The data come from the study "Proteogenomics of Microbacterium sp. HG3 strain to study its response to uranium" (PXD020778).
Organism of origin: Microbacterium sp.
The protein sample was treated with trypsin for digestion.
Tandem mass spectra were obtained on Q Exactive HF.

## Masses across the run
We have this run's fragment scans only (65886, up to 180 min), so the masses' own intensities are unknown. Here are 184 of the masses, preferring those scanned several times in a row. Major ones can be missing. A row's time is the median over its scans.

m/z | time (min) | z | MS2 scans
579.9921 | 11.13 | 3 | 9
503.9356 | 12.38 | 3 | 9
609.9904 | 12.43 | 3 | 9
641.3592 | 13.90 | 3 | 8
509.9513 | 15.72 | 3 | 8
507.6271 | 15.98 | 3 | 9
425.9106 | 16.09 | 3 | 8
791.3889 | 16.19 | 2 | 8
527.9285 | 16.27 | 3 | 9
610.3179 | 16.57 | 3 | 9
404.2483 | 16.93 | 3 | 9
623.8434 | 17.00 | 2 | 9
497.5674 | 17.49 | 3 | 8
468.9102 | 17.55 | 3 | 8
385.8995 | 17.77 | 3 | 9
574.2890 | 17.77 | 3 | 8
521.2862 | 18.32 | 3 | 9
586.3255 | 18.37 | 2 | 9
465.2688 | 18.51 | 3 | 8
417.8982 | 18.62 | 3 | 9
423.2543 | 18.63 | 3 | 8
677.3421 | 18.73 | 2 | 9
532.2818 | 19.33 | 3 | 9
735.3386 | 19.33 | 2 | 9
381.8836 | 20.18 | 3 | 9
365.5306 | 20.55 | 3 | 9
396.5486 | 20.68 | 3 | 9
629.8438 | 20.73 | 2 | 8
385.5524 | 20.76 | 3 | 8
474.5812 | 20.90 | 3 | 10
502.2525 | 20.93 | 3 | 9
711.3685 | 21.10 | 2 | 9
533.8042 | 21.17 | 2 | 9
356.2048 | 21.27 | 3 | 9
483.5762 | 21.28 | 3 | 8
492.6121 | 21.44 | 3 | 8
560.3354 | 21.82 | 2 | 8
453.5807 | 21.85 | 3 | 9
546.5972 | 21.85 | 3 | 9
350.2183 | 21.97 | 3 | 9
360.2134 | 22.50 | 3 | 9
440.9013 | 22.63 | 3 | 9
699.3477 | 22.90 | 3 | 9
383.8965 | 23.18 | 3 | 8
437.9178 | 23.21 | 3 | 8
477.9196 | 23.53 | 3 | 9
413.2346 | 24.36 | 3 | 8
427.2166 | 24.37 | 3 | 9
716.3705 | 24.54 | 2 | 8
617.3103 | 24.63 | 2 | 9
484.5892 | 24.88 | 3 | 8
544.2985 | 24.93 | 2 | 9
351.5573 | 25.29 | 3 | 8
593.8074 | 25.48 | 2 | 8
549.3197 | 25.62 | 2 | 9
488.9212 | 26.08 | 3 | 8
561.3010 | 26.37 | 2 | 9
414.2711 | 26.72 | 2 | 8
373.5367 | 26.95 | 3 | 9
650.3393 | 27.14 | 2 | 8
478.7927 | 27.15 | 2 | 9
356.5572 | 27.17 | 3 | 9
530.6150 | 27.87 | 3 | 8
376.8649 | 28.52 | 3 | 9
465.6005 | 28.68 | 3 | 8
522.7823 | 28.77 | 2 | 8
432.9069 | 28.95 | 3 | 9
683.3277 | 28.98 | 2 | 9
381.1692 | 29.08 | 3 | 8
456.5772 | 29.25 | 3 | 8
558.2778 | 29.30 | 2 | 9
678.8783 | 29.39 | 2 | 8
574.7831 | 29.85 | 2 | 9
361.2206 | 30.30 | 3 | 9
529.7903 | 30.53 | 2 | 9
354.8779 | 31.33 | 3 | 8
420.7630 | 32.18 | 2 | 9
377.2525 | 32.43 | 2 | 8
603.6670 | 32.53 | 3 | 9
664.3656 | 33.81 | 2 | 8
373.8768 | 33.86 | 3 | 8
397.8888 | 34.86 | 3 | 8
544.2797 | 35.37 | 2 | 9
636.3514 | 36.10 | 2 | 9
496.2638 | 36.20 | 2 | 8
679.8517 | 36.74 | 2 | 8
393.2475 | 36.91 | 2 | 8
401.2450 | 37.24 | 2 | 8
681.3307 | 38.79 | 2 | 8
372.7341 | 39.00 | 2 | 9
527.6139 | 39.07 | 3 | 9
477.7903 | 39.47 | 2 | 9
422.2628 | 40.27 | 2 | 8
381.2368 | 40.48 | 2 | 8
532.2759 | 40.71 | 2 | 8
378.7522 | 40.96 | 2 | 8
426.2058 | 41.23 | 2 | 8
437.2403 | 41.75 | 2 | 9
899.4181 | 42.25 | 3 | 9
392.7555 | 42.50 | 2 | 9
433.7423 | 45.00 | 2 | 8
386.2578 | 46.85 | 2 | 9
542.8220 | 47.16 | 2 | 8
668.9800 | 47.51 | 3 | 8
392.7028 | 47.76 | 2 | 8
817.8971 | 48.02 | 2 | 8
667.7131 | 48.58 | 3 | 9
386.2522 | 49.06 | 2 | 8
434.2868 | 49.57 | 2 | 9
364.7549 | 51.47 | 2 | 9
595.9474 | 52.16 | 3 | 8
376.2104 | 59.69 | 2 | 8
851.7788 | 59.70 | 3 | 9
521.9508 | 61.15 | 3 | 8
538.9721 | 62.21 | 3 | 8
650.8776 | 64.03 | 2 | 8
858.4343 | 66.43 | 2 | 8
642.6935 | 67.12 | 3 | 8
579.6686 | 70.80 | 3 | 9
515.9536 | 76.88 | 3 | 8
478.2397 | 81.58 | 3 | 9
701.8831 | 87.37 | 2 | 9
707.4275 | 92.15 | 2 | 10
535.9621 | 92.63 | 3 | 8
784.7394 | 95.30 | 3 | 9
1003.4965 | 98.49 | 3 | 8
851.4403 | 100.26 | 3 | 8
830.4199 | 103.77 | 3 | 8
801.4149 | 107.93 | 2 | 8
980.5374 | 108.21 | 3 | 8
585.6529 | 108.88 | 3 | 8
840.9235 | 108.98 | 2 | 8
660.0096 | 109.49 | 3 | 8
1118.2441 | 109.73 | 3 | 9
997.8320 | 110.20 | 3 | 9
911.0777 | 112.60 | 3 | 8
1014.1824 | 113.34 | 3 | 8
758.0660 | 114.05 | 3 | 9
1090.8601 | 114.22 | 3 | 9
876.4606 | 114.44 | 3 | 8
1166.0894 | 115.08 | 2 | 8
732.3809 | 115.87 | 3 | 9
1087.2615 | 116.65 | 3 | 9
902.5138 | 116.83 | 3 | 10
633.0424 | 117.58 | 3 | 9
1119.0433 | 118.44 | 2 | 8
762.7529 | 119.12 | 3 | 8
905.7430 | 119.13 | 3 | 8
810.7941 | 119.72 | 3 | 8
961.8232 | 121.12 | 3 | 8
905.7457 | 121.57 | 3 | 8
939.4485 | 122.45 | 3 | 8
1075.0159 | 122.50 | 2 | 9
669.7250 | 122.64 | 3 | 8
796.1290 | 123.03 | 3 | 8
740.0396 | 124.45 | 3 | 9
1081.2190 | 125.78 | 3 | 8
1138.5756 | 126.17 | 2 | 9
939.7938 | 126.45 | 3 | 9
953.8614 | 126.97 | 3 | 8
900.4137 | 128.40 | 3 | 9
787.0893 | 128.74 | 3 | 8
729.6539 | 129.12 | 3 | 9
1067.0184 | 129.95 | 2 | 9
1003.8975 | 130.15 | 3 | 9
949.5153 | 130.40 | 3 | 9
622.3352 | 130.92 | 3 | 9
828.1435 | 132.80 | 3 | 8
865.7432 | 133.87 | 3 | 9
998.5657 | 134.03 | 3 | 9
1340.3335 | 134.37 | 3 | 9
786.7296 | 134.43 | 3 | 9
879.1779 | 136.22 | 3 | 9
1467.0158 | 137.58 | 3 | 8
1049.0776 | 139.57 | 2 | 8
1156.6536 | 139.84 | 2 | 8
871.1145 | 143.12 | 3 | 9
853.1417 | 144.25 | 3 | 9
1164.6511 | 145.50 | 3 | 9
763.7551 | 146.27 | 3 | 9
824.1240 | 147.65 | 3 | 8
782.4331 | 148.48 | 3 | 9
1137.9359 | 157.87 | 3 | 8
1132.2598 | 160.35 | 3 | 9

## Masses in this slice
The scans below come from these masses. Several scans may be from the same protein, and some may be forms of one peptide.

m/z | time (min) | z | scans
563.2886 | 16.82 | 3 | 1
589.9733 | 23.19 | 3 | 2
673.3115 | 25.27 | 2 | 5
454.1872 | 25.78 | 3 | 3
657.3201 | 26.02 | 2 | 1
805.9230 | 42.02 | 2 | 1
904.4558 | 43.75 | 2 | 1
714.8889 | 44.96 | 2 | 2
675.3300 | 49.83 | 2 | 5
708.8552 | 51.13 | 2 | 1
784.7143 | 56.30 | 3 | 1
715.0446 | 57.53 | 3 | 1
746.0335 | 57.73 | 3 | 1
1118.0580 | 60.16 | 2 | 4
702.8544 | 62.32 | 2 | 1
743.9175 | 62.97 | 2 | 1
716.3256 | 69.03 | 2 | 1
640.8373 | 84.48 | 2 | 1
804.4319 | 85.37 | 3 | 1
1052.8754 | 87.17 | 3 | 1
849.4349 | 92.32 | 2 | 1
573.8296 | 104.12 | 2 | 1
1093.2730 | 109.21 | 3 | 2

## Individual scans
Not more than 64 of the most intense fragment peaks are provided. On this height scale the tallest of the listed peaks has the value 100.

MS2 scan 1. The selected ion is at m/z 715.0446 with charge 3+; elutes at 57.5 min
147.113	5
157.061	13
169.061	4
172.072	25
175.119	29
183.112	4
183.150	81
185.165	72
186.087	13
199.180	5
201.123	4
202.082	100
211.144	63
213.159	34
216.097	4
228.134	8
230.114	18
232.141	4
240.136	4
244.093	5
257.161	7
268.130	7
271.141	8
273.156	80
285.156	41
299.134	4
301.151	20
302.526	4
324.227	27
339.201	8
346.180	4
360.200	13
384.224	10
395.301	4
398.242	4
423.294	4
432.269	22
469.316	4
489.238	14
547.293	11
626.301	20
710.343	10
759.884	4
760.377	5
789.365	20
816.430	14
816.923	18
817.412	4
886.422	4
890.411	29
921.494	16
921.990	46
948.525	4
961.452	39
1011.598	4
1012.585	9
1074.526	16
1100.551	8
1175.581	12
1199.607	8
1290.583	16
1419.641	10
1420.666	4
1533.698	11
Peak identities: 175.119 (y1), 202.082 (b3), 273.156 (a4), 285.156 (int(NGI)), 301.151 (b4), 324.227 (int(PIL)), 423.294 (int(VPIL)), 432.269 (y3), 547.293 (y4), 710.343 (y13++), 759.884 (y14++), 816.430 (y15++), 921.494 (y17++), 921.990 (y17++ isotope)
Match: SGGVPILVTENGIATADDTRR with an M+1 precursor
Confidence: high, 85%
Close rivals: something else [very low, 15%]

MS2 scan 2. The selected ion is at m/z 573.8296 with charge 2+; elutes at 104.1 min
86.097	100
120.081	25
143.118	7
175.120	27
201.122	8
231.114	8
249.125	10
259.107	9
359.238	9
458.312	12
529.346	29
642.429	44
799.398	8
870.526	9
Peak identities: 86.097 (L/I immonium), 120.081 (F immonium), 175.120 (y1), 249.125 (a2), 259.107 (b2-H2O), 359.238 (y3), 458.312 (y4), 529.346 (y5), 642.429 (y6), 870.526 (y8)
Match: EFDIIAVLAR
Confidence: very high, 99%

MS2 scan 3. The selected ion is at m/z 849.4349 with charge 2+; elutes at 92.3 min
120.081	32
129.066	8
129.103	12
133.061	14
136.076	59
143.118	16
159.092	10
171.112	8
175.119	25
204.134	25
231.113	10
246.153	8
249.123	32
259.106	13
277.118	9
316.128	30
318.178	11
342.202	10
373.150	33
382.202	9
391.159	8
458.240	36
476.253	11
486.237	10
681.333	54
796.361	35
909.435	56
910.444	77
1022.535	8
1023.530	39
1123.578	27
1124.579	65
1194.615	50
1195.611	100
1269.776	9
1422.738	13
Peak identities: 120.081 (F immonium), 129.066 (int(GA)), 136.076 (Y immonium), 143.118 (int(GI-CO)), 171.112 (int(GI)), 175.119 (y1), 246.153 (y2), 249.123 (a2), 259.106 (b2-H2O), 277.118 (b2), 316.128 (b3-H2O), 342.202 (int(ILD)), 373.150 (b4-H2O), 391.159 (b4), 486.237 (b5-H2O), 681.333 (y7), 796.361 (y8), 909.435 (y9), 1022.535 (y10), 1123.578 (y11), 1194.615 (y12)
Match: EFGGIATILDGGASYAR
Confidence: high, 90%
Protein: Glutamate--cysteine ligase (NMQ05_09690, A0ACD4B1Q8, Microbacterium maritypicum)

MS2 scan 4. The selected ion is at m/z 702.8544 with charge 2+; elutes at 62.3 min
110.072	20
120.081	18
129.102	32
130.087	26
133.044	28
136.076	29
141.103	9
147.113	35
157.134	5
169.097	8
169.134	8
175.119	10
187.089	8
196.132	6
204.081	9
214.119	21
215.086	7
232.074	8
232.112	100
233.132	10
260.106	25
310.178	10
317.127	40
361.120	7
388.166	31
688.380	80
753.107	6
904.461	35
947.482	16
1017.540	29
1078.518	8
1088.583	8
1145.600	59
Peak identities: 133.044 (a1), 175.119 (y1), 232.112 (a2), 260.106 (b2), 317.127 (b3), 388.166 (b4), 688.380 (y6), 904.461 (y8), 1017.540 (y9), 1088.583 (y10), 1145.600 (y11)
Match: C(cam)VGAITDPMSVVR
Confidence: very high, 99%
Protein: VanZ family protein (PWF71_01975, A0AAJ6ARF8, Microbacterium maritypicum)

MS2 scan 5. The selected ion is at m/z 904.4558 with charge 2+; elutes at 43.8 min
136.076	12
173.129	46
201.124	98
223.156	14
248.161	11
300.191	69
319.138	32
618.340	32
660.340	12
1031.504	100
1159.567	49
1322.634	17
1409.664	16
Peak identities: 136.076 (Y immonium), 173.129 (a2), 201.124 (b2), 248.161 (y2), 300.191 (b3), 618.340 (y6), 1031.504 (y10), 1159.567 (y12), 1322.634 (y13), 1409.664 (y14)
Match: TVVVSYGAPSNN(deam)GAEITK
Confidence: high, 85%
Close rivals: TVVVSYGAPSN(deam)NGAEITK [very low, 5%]
Protein: Fibronectin type III (MLI01_16140, A0A4Y4B7G3, Microbacterium maritypicum)

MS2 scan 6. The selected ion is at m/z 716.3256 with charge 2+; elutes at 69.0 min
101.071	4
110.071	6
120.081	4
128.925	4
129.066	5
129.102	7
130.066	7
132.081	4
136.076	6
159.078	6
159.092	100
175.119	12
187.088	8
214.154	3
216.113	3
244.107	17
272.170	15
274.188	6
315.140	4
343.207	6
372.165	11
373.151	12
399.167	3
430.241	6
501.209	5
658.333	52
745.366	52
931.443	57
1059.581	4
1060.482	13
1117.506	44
Peak identities: 101.071 (a2), 129.066 (b2), 159.078 (int(SA)), 159.092 (W immonium), 175.119 (y1), 216.113 (int(GW-CO)), 244.107 (int(GW)), 272.170 (y2), 315.140 (b3), 343.207 (y3), 372.165 (b4), 373.151 (int(WGE)), 430.241 (y4), 501.209 (b5), 658.333 (y6), 745.366 (y7), 931.443 (y8), 1060.482 (y9), 1117.506 (y10)
Match: AGWGEWSPMSAPR
Confidence: very high, 99%
Protein: a variant or close relative of Fibronectin type III (MLI01_16140, A0A4Y4B7G3, Microbacterium maritypicum)

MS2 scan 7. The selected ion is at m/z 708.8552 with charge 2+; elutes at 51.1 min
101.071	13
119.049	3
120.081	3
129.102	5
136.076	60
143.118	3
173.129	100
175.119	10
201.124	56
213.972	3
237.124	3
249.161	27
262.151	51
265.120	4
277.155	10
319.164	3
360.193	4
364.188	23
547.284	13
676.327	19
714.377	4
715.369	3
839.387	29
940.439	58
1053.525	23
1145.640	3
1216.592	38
Peak identities: 136.076 (Y immonium), 173.129 (a2), 175.119 (y1), 201.124 (b2), 237.124 (int(TY-CO)), 249.161 (int(YL-CO)), 262.151 (y2), 265.120 (int(TY)), 277.155 (int(YL)), 364.188 (b3), 547.284 (y5), 676.327 (y6), 839.387 (y7), 940.439 (y8), 1053.525 (y9), 1216.592 (y10)
Match: TVYLTYEAVDSR
Confidence: very high, 99%
Protein: Fibronectin type III (MLI01_16140, A0A4Y4B7G3, Microbacterium maritypicum)

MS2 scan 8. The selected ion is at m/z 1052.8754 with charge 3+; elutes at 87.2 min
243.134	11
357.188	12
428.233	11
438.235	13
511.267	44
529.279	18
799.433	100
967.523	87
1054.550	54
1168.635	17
Peak identities: 243.134 (int(LE)), 357.188 (b3), 428.233 (b4), 438.235 (int(PGSPV)), 511.267 (b5-H2O), 529.279 (b5), 799.433 (y8), 967.523 (y10), 1054.550 (y11)
Match: VAWATPTTPGSPVESYTLEISPAPPSGVSQK with an M+2 precursor
Confidence: low, 60%
Close rivals: something else [low, 40%]
Protein: Fibronectin type III (MLI01_16140, A0A4Y4B7G3, Microbacterium maritypicum), if the peptide is right

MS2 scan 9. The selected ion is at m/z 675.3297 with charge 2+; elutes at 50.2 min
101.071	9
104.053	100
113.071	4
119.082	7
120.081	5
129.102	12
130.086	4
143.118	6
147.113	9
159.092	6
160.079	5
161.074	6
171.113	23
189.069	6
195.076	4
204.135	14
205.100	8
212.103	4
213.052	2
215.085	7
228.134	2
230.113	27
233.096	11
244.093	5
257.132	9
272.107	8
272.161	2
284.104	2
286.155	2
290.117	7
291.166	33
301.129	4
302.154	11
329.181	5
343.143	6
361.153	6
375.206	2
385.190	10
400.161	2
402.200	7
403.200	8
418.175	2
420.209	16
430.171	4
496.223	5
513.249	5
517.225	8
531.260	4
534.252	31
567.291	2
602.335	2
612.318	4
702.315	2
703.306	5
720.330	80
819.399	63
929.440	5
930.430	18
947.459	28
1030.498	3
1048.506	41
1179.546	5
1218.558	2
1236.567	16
Peak identities: 101.071 (Q immonium), 104.053 (M immonium), 129.102 (y1-H2O), 130.086 (y1-NH3), 143.118 (a2), 147.113 (y1), 159.092 (W immonium), 161.074 (int(GM-CO)), 171.113 (b2), 189.069 (int(GM)), 204.135 (y2), 205.100 (int(MT-CO)), 212.103 (int(TQ-H2O)), 215.085 (int(MT-H2O)), 228.134 (int(QV)), 230.113 (int(TQ)), 233.096 (int(MT)), 244.093 (int(NE)), 272.107 (int(GMT-H2O)), 286.155 (int(VW)), 290.117 (int(GMT)), 291.166 (y3), 301.129 (int(WN)), 302.154 (b3), 329.181 (int(TQV)), 343.143 (int(MTQ-H2O)), 361.153 (int(MTQ)), 375.206 (a4), 385.190 (b4-H2O), 402.200 (y4-H2O), 403.200 (b4), 418.175 (int(GMTQ)), 420.209 (y4), 430.171 (int(WNE)), 513.249 (b5-H2O), 517.225 (y5-NH3), 531.260 (b5), 534.252 (y5), 612.318 (b6-H2O), 702.315 (y6-H2O), 703.306 (y6-NH3), 720.330 (y6), 819.399 (y7), 929.440 (y8-H2O), 930.430 (y8-NH3), 947.459 (y8), 1030.498 (y9-H2O), 1048.506 (y9), 1179.546 (y10), 1218.558 (y11-H2O), 1236.567 (y11)
Match: LGMTQVWNESGK
Confidence: very high, 99%
Protein: Large ribosomal subunit protein uL3 (rplC, A0AAJ5V914, Microbacterium maritypicum)

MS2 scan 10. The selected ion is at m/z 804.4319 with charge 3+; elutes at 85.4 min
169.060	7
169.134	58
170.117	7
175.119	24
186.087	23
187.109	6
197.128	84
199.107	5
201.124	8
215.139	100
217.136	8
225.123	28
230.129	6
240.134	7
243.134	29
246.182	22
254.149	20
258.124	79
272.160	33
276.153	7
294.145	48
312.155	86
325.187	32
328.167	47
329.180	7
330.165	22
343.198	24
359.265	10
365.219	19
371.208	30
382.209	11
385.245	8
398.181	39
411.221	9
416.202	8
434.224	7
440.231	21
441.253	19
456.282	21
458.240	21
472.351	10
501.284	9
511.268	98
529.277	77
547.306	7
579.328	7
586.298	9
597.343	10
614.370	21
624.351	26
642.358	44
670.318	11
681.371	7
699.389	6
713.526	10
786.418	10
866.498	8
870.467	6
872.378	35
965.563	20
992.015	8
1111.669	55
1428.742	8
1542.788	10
Peak identities: 215.139 (a2), 225.123 (b2-H2O), 243.134 (b2), 246.182 (y2), 312.155 (b3-H2O), 328.167 (int(PVM)), 330.165 (b3), 359.265 (y3), 411.221 (b4-H2O), 441.253 (int(PVML)), 458.240 (int(VMLN)), 472.351 (y4), 670.318 (int(PVMLND)), 713.526 (y6), 992.015 (y18++), 1111.669 (y10), 1428.742 (y13), 1542.788 (y14)
Match: EISVPVMLNDSDPEGDKIILVK
Confidence: high, 90%
Protein: Fibronectin type III (MLI01_16140, A0A4Y4B7G3, Microbacterium maritypicum)

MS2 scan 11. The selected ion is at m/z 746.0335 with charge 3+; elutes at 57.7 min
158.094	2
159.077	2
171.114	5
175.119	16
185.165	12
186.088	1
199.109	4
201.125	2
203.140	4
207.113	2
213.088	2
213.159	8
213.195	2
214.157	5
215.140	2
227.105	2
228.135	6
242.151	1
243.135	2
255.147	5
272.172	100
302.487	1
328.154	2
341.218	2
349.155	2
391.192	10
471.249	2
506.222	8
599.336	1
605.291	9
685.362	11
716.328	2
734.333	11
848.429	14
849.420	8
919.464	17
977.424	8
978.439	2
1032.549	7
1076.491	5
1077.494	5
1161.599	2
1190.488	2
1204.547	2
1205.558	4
Peak identities: 158.094 (y1-NH3), 171.114 (a2), 175.119 (y1), 186.088 (int(GQ)), 199.109 (b2), 213.088 (int(DP)), 214.157 (int(QI-CO)), 227.105 (int(PE)), 228.135 (int(VQ)), 242.151 (int(QI)), 255.147 (y2-NH3), 272.172 (y2), 328.154 (b3), 341.218 (int(VQI)), 685.362 (y6), 848.429 (y7), 919.464 (y8), 977.424 (b9), 1032.549 (y9), 1076.491 (b10), 1077.494 (b10 isotope), 1204.547 (b11)
Match: TPEKDGYN(deam)AVQIAYGQIDPR
Confidence: high, 85%
Close rivals: something else [very low, 15%]
Protein: Large ribosomal subunit protein uL3 (rplC, A0AAJ5V914, Microbacterium maritypicum)

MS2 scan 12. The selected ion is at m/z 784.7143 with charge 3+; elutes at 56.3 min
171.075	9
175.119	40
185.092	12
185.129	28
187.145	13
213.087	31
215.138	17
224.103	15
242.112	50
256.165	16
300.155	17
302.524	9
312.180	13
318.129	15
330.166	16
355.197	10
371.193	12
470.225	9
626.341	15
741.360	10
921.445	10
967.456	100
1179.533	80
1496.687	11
Peak identities: 175.119 (y1), 185.092 (int(DP-CO)), 185.129 (int(LA)), 187.145 (int(TL-CO)), 213.087 (int(DP)), 215.138 (int(TL)), 242.112 (b3-H2O), 256.165 (int(LAA)), 300.155 (int(DLA)), 312.180 (y2), 318.129 (int(TTD)), 330.166 (int(TLD)), 355.197 (b4-H2O), 371.193 (int(DLAA)), 470.225 (b5-H2O), 626.341 (y5), 741.360 (y6), 967.456 (y8), 1179.533 (y10), 1496.687 (y13)
Match: ASTLDLAALTTDPDPEDEGKHR
Confidence: high, 90%
Protein: Fibronectin type III (MLI01_16140, A0A4Y4B7G3, Microbacterium maritypicum)

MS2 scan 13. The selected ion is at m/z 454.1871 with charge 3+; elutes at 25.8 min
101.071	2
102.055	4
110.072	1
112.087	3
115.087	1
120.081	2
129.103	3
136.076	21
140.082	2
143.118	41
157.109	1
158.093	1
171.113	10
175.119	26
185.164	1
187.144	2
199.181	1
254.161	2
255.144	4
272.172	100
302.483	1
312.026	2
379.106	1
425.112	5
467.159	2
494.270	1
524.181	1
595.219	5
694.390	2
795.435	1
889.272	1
Peak identities: none made
Match: not identified

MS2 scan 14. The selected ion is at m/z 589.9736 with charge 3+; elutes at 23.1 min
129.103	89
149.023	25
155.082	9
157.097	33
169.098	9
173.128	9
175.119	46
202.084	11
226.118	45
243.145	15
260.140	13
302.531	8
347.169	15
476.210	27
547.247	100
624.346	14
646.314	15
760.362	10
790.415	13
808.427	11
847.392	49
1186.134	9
Peak identities: 129.103 (a2), 155.082 (int(PG)), 157.097 (b2), 169.098 (int(AP)), 175.119 (y1), 202.084 (int(SN)), 226.118 (int(PGA)), 243.145 (a3), 347.169 (y3), 476.210 (y4), 547.247 (y5), 624.346 (b7), 646.314 (y6), 760.362 (y7), 790.415 (b9-H2O), 808.427 (b9), 847.392 (y8)
Match: GVNKPGAPSLSNVAEGDR
Confidence: very high, 99%
Protein: a variant or close relative of Fibronectin type III (MLI01_16140, A0A4Y4B7G3, Microbacterium maritypicum)

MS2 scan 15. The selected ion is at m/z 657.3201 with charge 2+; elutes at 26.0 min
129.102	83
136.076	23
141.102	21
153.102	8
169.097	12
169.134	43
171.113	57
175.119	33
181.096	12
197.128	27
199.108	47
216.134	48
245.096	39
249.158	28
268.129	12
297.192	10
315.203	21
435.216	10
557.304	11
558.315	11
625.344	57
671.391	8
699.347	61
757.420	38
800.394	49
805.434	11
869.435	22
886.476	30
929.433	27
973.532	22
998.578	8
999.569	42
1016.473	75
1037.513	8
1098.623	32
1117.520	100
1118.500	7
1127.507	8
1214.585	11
Peak identities: 136.076 (Y immonium), 169.134 (a2), 175.119 (y1), 197.128 (b2), 699.347 (y5), 800.394 (y6), 929.433 (y7), 1016.473 (y8), 1117.520 (y9), 1214.585 (y10)
Match: VPTSETPYTYR
Confidence: very high, 99%
Protein: Fibronectin type III (MLI01_16140, A0A4Y4B7G3, Microbacterium maritypicum)

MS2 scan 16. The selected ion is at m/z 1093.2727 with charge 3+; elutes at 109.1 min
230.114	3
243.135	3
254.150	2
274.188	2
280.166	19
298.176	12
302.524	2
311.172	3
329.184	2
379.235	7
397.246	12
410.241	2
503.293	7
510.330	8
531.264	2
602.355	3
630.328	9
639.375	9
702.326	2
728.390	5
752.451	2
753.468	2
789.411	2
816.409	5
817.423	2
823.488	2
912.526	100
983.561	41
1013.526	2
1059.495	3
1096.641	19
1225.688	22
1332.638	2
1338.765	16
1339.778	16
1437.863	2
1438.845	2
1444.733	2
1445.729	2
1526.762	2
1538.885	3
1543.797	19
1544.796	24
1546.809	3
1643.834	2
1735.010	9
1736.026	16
Peak identities: 230.114 (int(TQ)), 243.135 (int(IE)), 274.188 (y2), 280.166 (int(PVT-H2O)), 298.176 (int(PVT)), 311.172 (int(PNV)), 329.184 (int(TQV)), 397.246 (int(VPVT)), 410.241 (int(PNVV)), 503.293 (y4), 510.330 (int(PVTVI)), 531.264 (b5), 602.355 (y5), 630.328 (b6), 639.375 (int(PVTVIE)), 816.409 (b7), 912.526 (y8), 983.561 (y9), 1059.495 (b9), 1096.641 (y10), 1225.688 (y11), 1338.765 (y12), 1339.778 (y12 isotope), 1437.863 (y13), 1444.733 (b13), 1445.729 (b13 isotope), 1526.762 (b14-NH3), 1538.885 (y14), 1543.797 (b14), 1544.796 (b14 isotope), 1735.010 (y16), 1736.026 (y16 isotope)
Match: LGMTQVWNESGKLVPVTVIELAPNVVTQVR
Confidence: very high, 99%
Protein: Large ribosomal subunit protein uL3 (rplC, A0AAJ5V914, Microbacterium maritypicum)

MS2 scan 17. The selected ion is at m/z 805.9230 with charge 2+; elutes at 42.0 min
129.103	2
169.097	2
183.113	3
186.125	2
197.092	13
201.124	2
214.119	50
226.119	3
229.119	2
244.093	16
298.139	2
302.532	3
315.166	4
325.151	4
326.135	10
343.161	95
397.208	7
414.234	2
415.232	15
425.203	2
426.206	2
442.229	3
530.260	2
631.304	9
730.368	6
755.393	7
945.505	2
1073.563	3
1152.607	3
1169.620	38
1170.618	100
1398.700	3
Peak identities: 129.103 (y1-H2O), 183.113 (int(VT-H2O)), 186.125 (a2), 197.092 (b2-NH3), 201.124 (int(VT)), 214.119 (b2), 226.119 (int(PGA)), 229.119 (int(EV)), 244.093 (int(NE)), 315.166 (a3), 325.151 (b3-H2O), 326.135 (b3-NH3), 343.161 (b3), 414.234 (a4), 415.232 (y4), 425.203 (b4-NH3), 442.229 (b4), 530.260 (y5), 631.304 (y6), 730.368 (y7), 1152.607 (y12-NH3), 1169.620 (y12)
Match: VNEVPGATIVTDGPNK
Confidence: high, 90%
Protein: Fibronectin type III (MLI01_16140, A0A4Y4B7G3, Microbacterium maritypicum)

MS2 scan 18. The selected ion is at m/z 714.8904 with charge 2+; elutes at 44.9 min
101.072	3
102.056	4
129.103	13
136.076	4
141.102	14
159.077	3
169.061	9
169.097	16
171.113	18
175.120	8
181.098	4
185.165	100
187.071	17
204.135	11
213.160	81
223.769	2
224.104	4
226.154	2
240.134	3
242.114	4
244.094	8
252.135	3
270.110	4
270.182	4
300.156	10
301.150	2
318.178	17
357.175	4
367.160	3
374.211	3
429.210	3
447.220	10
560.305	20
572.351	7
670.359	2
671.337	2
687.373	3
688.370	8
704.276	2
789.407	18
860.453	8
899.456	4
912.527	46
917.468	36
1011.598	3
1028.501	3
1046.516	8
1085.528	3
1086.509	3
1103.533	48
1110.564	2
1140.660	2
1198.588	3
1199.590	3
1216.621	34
Peak identities: 101.072 (Q immonium), 102.056 (E immonium), 129.103 (y1-H2O), 159.077 (int(GE-CO)), 169.061 (int(GE-H2O)), 171.113 (int(LG)), 185.165 (a2), 187.071 (int(GE)), 204.135 (y2), 213.160 (b2), 244.094 (int(EN)), 270.182 (int(VLG)), 300.156 (int(LGE)), 301.150 (y3-NH3), 318.178 (y3), 357.175 (int(LEN)), 429.210 (y4-H2O), 447.220 (y4), 560.305 (y5), 670.359 (y6-H2O), 671.337 (y6-NH3), 688.370 (y6), 789.407 (y7), 860.453 (y8), 899.456 (y9-H2O), 917.468 (y9), 1028.501 (y10-H2O), 1046.516 (y10), 1085.528 (y11-H2O), 1086.509 (y11-NH3), 1103.533 (y11), 1199.590 (y12-NH3), 1216.621 (y12)
Match: LVLGEGATQLENGK
Confidence: very high, 99%
Protein: Fibronectin type III (MLI01_16140, A0A4Y4B7G3, Microbacterium maritypicum)

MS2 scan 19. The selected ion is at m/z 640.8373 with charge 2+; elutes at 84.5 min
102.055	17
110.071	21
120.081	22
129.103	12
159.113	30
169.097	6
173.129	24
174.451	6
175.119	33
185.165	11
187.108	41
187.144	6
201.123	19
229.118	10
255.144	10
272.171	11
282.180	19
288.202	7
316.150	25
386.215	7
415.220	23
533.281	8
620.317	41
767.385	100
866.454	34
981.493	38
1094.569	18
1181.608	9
Peak identities: 120.081 (F immonium), 159.113 (a2), 169.097 (b2-H2O), 173.129 (int(SL-CO)), 175.119 (y1), 187.108 (b2), 201.123 (int(SL)), 229.118 (int(LD)), 255.144 (y2-NH3), 272.171 (y2), 282.180 (b3-H2O), 316.150 (int(SLD)), 386.215 (y3), 415.220 (b4), 533.281 (y4), 620.317 (y5), 767.385 (y6), 866.454 (y7), 981.493 (y8), 1094.569 (y9), 1181.608 (y10)
Match: VSLDVFSFNPR
Confidence: very high, 99%

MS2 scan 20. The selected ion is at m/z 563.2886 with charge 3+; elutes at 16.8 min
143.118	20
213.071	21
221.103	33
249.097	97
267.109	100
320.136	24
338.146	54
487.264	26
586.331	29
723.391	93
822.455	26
Peak identities: 249.097 (b2-H2O), 267.109 (b2), 320.136 (b3-H2O), 338.146 (b3), 487.264 (y5), 586.331 (y6), 723.391 (y7), 822.455 (y8)
Match: EHAVSAGDVVHVRPAGS
Confidence: high, 90%

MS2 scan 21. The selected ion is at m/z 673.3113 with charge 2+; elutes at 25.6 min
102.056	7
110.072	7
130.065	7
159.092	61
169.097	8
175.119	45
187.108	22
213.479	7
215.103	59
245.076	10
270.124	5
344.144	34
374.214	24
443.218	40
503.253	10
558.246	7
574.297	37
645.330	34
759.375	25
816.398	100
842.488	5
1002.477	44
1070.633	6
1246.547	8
Peak identities: 102.056 (E immonium), 159.092 (W immonium), 175.119 (y1), 187.108 (a2), 215.103 (b2), 245.076 (int(DE)), 344.144 (b3), 374.214 (y3), 503.253 (y4), 574.297 (y5), 645.330 (y6), 759.375 (y7), 816.398 (y8), 1002.477 (y9), 1246.547 (y11)
Match: VDEWGNAAEAQR
Confidence: very high, 99%

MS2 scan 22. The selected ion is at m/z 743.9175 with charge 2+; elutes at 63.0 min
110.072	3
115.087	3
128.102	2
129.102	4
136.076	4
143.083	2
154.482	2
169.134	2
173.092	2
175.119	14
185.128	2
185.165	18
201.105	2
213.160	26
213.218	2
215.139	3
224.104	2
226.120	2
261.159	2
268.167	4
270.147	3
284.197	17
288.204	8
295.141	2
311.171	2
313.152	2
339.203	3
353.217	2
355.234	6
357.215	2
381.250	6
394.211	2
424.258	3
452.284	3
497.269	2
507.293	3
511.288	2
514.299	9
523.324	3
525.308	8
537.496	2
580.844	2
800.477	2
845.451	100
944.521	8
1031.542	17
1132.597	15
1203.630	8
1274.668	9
Peak identities: 115.087 (int(AA-CO)), 136.076 (Y immonium), 143.083 (int(AA)), 173.092 (int(AT)), 175.119 (y1), 185.128 (int(LA)), 185.165 (a2), 213.160 (b2), 284.197 (b3), 288.204 (y2), 355.234 (b4), 357.215 (int(LAAT)), 497.269 (y4-NH3), 514.299 (y4), 525.308 (b6-H2O), 845.451 (y7), 944.521 (y8), 1031.542 (y9), 1132.597 (y10), 1203.630 (y11), 1274.668 (y12)
Match: VLAATSVPYAPELR
Confidence: very high, 99%
Protein: Anhydro-N-acetylmuramic acid kinase (anmK, A0AAJ6AQ30, Microbacterium maritypicum)

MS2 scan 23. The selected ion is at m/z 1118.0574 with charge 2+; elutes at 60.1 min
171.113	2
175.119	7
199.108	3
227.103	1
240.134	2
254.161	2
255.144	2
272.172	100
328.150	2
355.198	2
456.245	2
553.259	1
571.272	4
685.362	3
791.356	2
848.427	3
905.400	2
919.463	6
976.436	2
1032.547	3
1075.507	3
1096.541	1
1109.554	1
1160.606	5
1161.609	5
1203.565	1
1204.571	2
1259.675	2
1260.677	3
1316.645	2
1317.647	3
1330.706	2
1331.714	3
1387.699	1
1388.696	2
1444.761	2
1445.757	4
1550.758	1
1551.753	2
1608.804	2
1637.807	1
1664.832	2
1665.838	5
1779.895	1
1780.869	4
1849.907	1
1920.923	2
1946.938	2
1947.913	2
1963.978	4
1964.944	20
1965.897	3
Compared with scan 11, this peptide measures about 0.98 Da lighter. Recurring here: scan 11's b2, b3, y1, y2, y6, y7, y8 and y9. Moved by the same mass: that scan's b9 to 976.436, b10 to 1075.507, b11 to 1203.565.
Peak identities: 171.113 (a2), 175.119 (y1), 199.108 (b2), 227.103 (int(PE)), 254.161 (y2-H2O), 255.144 (y2-NH3), 272.172 (y2), 328.150 (b3), 355.198 (int(PEK)), 456.245 (b4), 553.259 (b5-H2O), 571.272 (b5), 685.362 (y6), 791.356 (b7), 848.427 (y7), 905.400 (b8), 919.463 (y8), 976.436 (b9), 1032.547 (y9), 1075.507 (b10), 1160.606 (y10), 1161.609 (y10 isotope), 1203.565 (b11), 1204.571 (b11 isotope), 1259.675 (y11), 1260.677 (y11 isotope), 1316.645 (b12), 1317.647 (b12 isotope), 1330.706 (y12), 1331.714 (y12 isotope), 1444.761 (y13), 1550.758 (b14), 1551.753 (b14 isotope), 1664.832 (y15)
Match: TPEKDGYNAVQIAYGQIDPR
Confidence: very high, 99%
Protein: Large ribosomal subunit protein uL3 (rplC, A0AAJ5V914, Microbacterium maritypicum)

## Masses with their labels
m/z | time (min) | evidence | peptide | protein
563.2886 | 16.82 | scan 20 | EHAVSAGDVVHVRPAGS | -
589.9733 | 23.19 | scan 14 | GVNKPGAPSLSNVAEGDR | a variant or close relative of Fibronectin type III (A0A4Y4B7G3)
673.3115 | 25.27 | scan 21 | VDEWGNAAEAQR | -
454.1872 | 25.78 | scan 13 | no label | -
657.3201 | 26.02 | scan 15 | VPTSETPYTYR | Fibronectin type III (A0A4Y4B7G3)
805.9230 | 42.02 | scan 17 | VNEVPGATIVTDGPNK | Fibronectin type III (A0A4Y4B7G3)
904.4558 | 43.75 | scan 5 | TVVVSYGAPSNN(deam)GAEITK (site uncertain) | Fibronectin type III (A0A4Y4B7G3)
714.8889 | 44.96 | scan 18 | LVLGEGATQLENGK | Fibronectin type III (A0A4Y4B7G3)
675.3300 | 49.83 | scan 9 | LGMTQVWNESGK | rplC
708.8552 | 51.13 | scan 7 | TVYLTYEAVDSR | Fibronectin type III (A0A4Y4B7G3)
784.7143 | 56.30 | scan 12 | ASTLDLAALTTDPDPEDEGKHR | Fibronectin type III (A0A4Y4B7G3)
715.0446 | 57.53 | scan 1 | SGGVPILVTENGIATADDTRR with an M+1 precursor | -
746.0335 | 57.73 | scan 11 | TPEKDGYN(deam)AVQIAYGQIDPR | rplC
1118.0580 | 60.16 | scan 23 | TPEKDGYNAVQIAYGQIDPR | rplC
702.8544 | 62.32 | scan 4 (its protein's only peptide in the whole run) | C(cam)VGAITDPMSVVR | VanZ family protein (A0AAJ6ARF8) (rests on one peptide)
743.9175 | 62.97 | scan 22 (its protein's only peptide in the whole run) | VLAATSVPYAPELR | anmK (rests on one peptide)
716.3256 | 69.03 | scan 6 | AGWGEWSPMSAPR | a variant or close relative of Fibronectin type III (A0A4Y4B7G3)
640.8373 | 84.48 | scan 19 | VSLDVFSFNPR | -
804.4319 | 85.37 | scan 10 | EISVPVMLNDSDPEGDKIILVK | Fibronectin type III (A0A4Y4B7G3)
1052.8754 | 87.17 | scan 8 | VAWATPTTPGSPVESYTLEISPAPPSGVSQK with an M+2 precursor (uncertain) | Fibronectin type III (A0A4Y4B7G3), if the peptide is right
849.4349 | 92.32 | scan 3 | EFGGIATILDGGASYAR | Glutamate--cysteine ligase (A0ACD4B1Q8)
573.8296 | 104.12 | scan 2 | EFDIIAVLAR | -
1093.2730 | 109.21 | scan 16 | LGMTQVWNESGKLVPVTVIELAPNVVTQVR | rplC

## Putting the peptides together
- Scans 5, 6, 7, 10, 12, 14, 15, 17 and 18: 9 peptides of Fibronectin type III (MLI01_16140, A0A4Y4B7G3, Microbacterium maritypicum) or of its close relatives. Scan 8 may belong here too.
- Scans 9, 11, 16 and 23: 3 peptides of Large ribosomal subunit protein uL3 (rplC, A0AAJ5V914, Microbacterium maritypicum). These scans cover residues 17-66 of its 219 residues.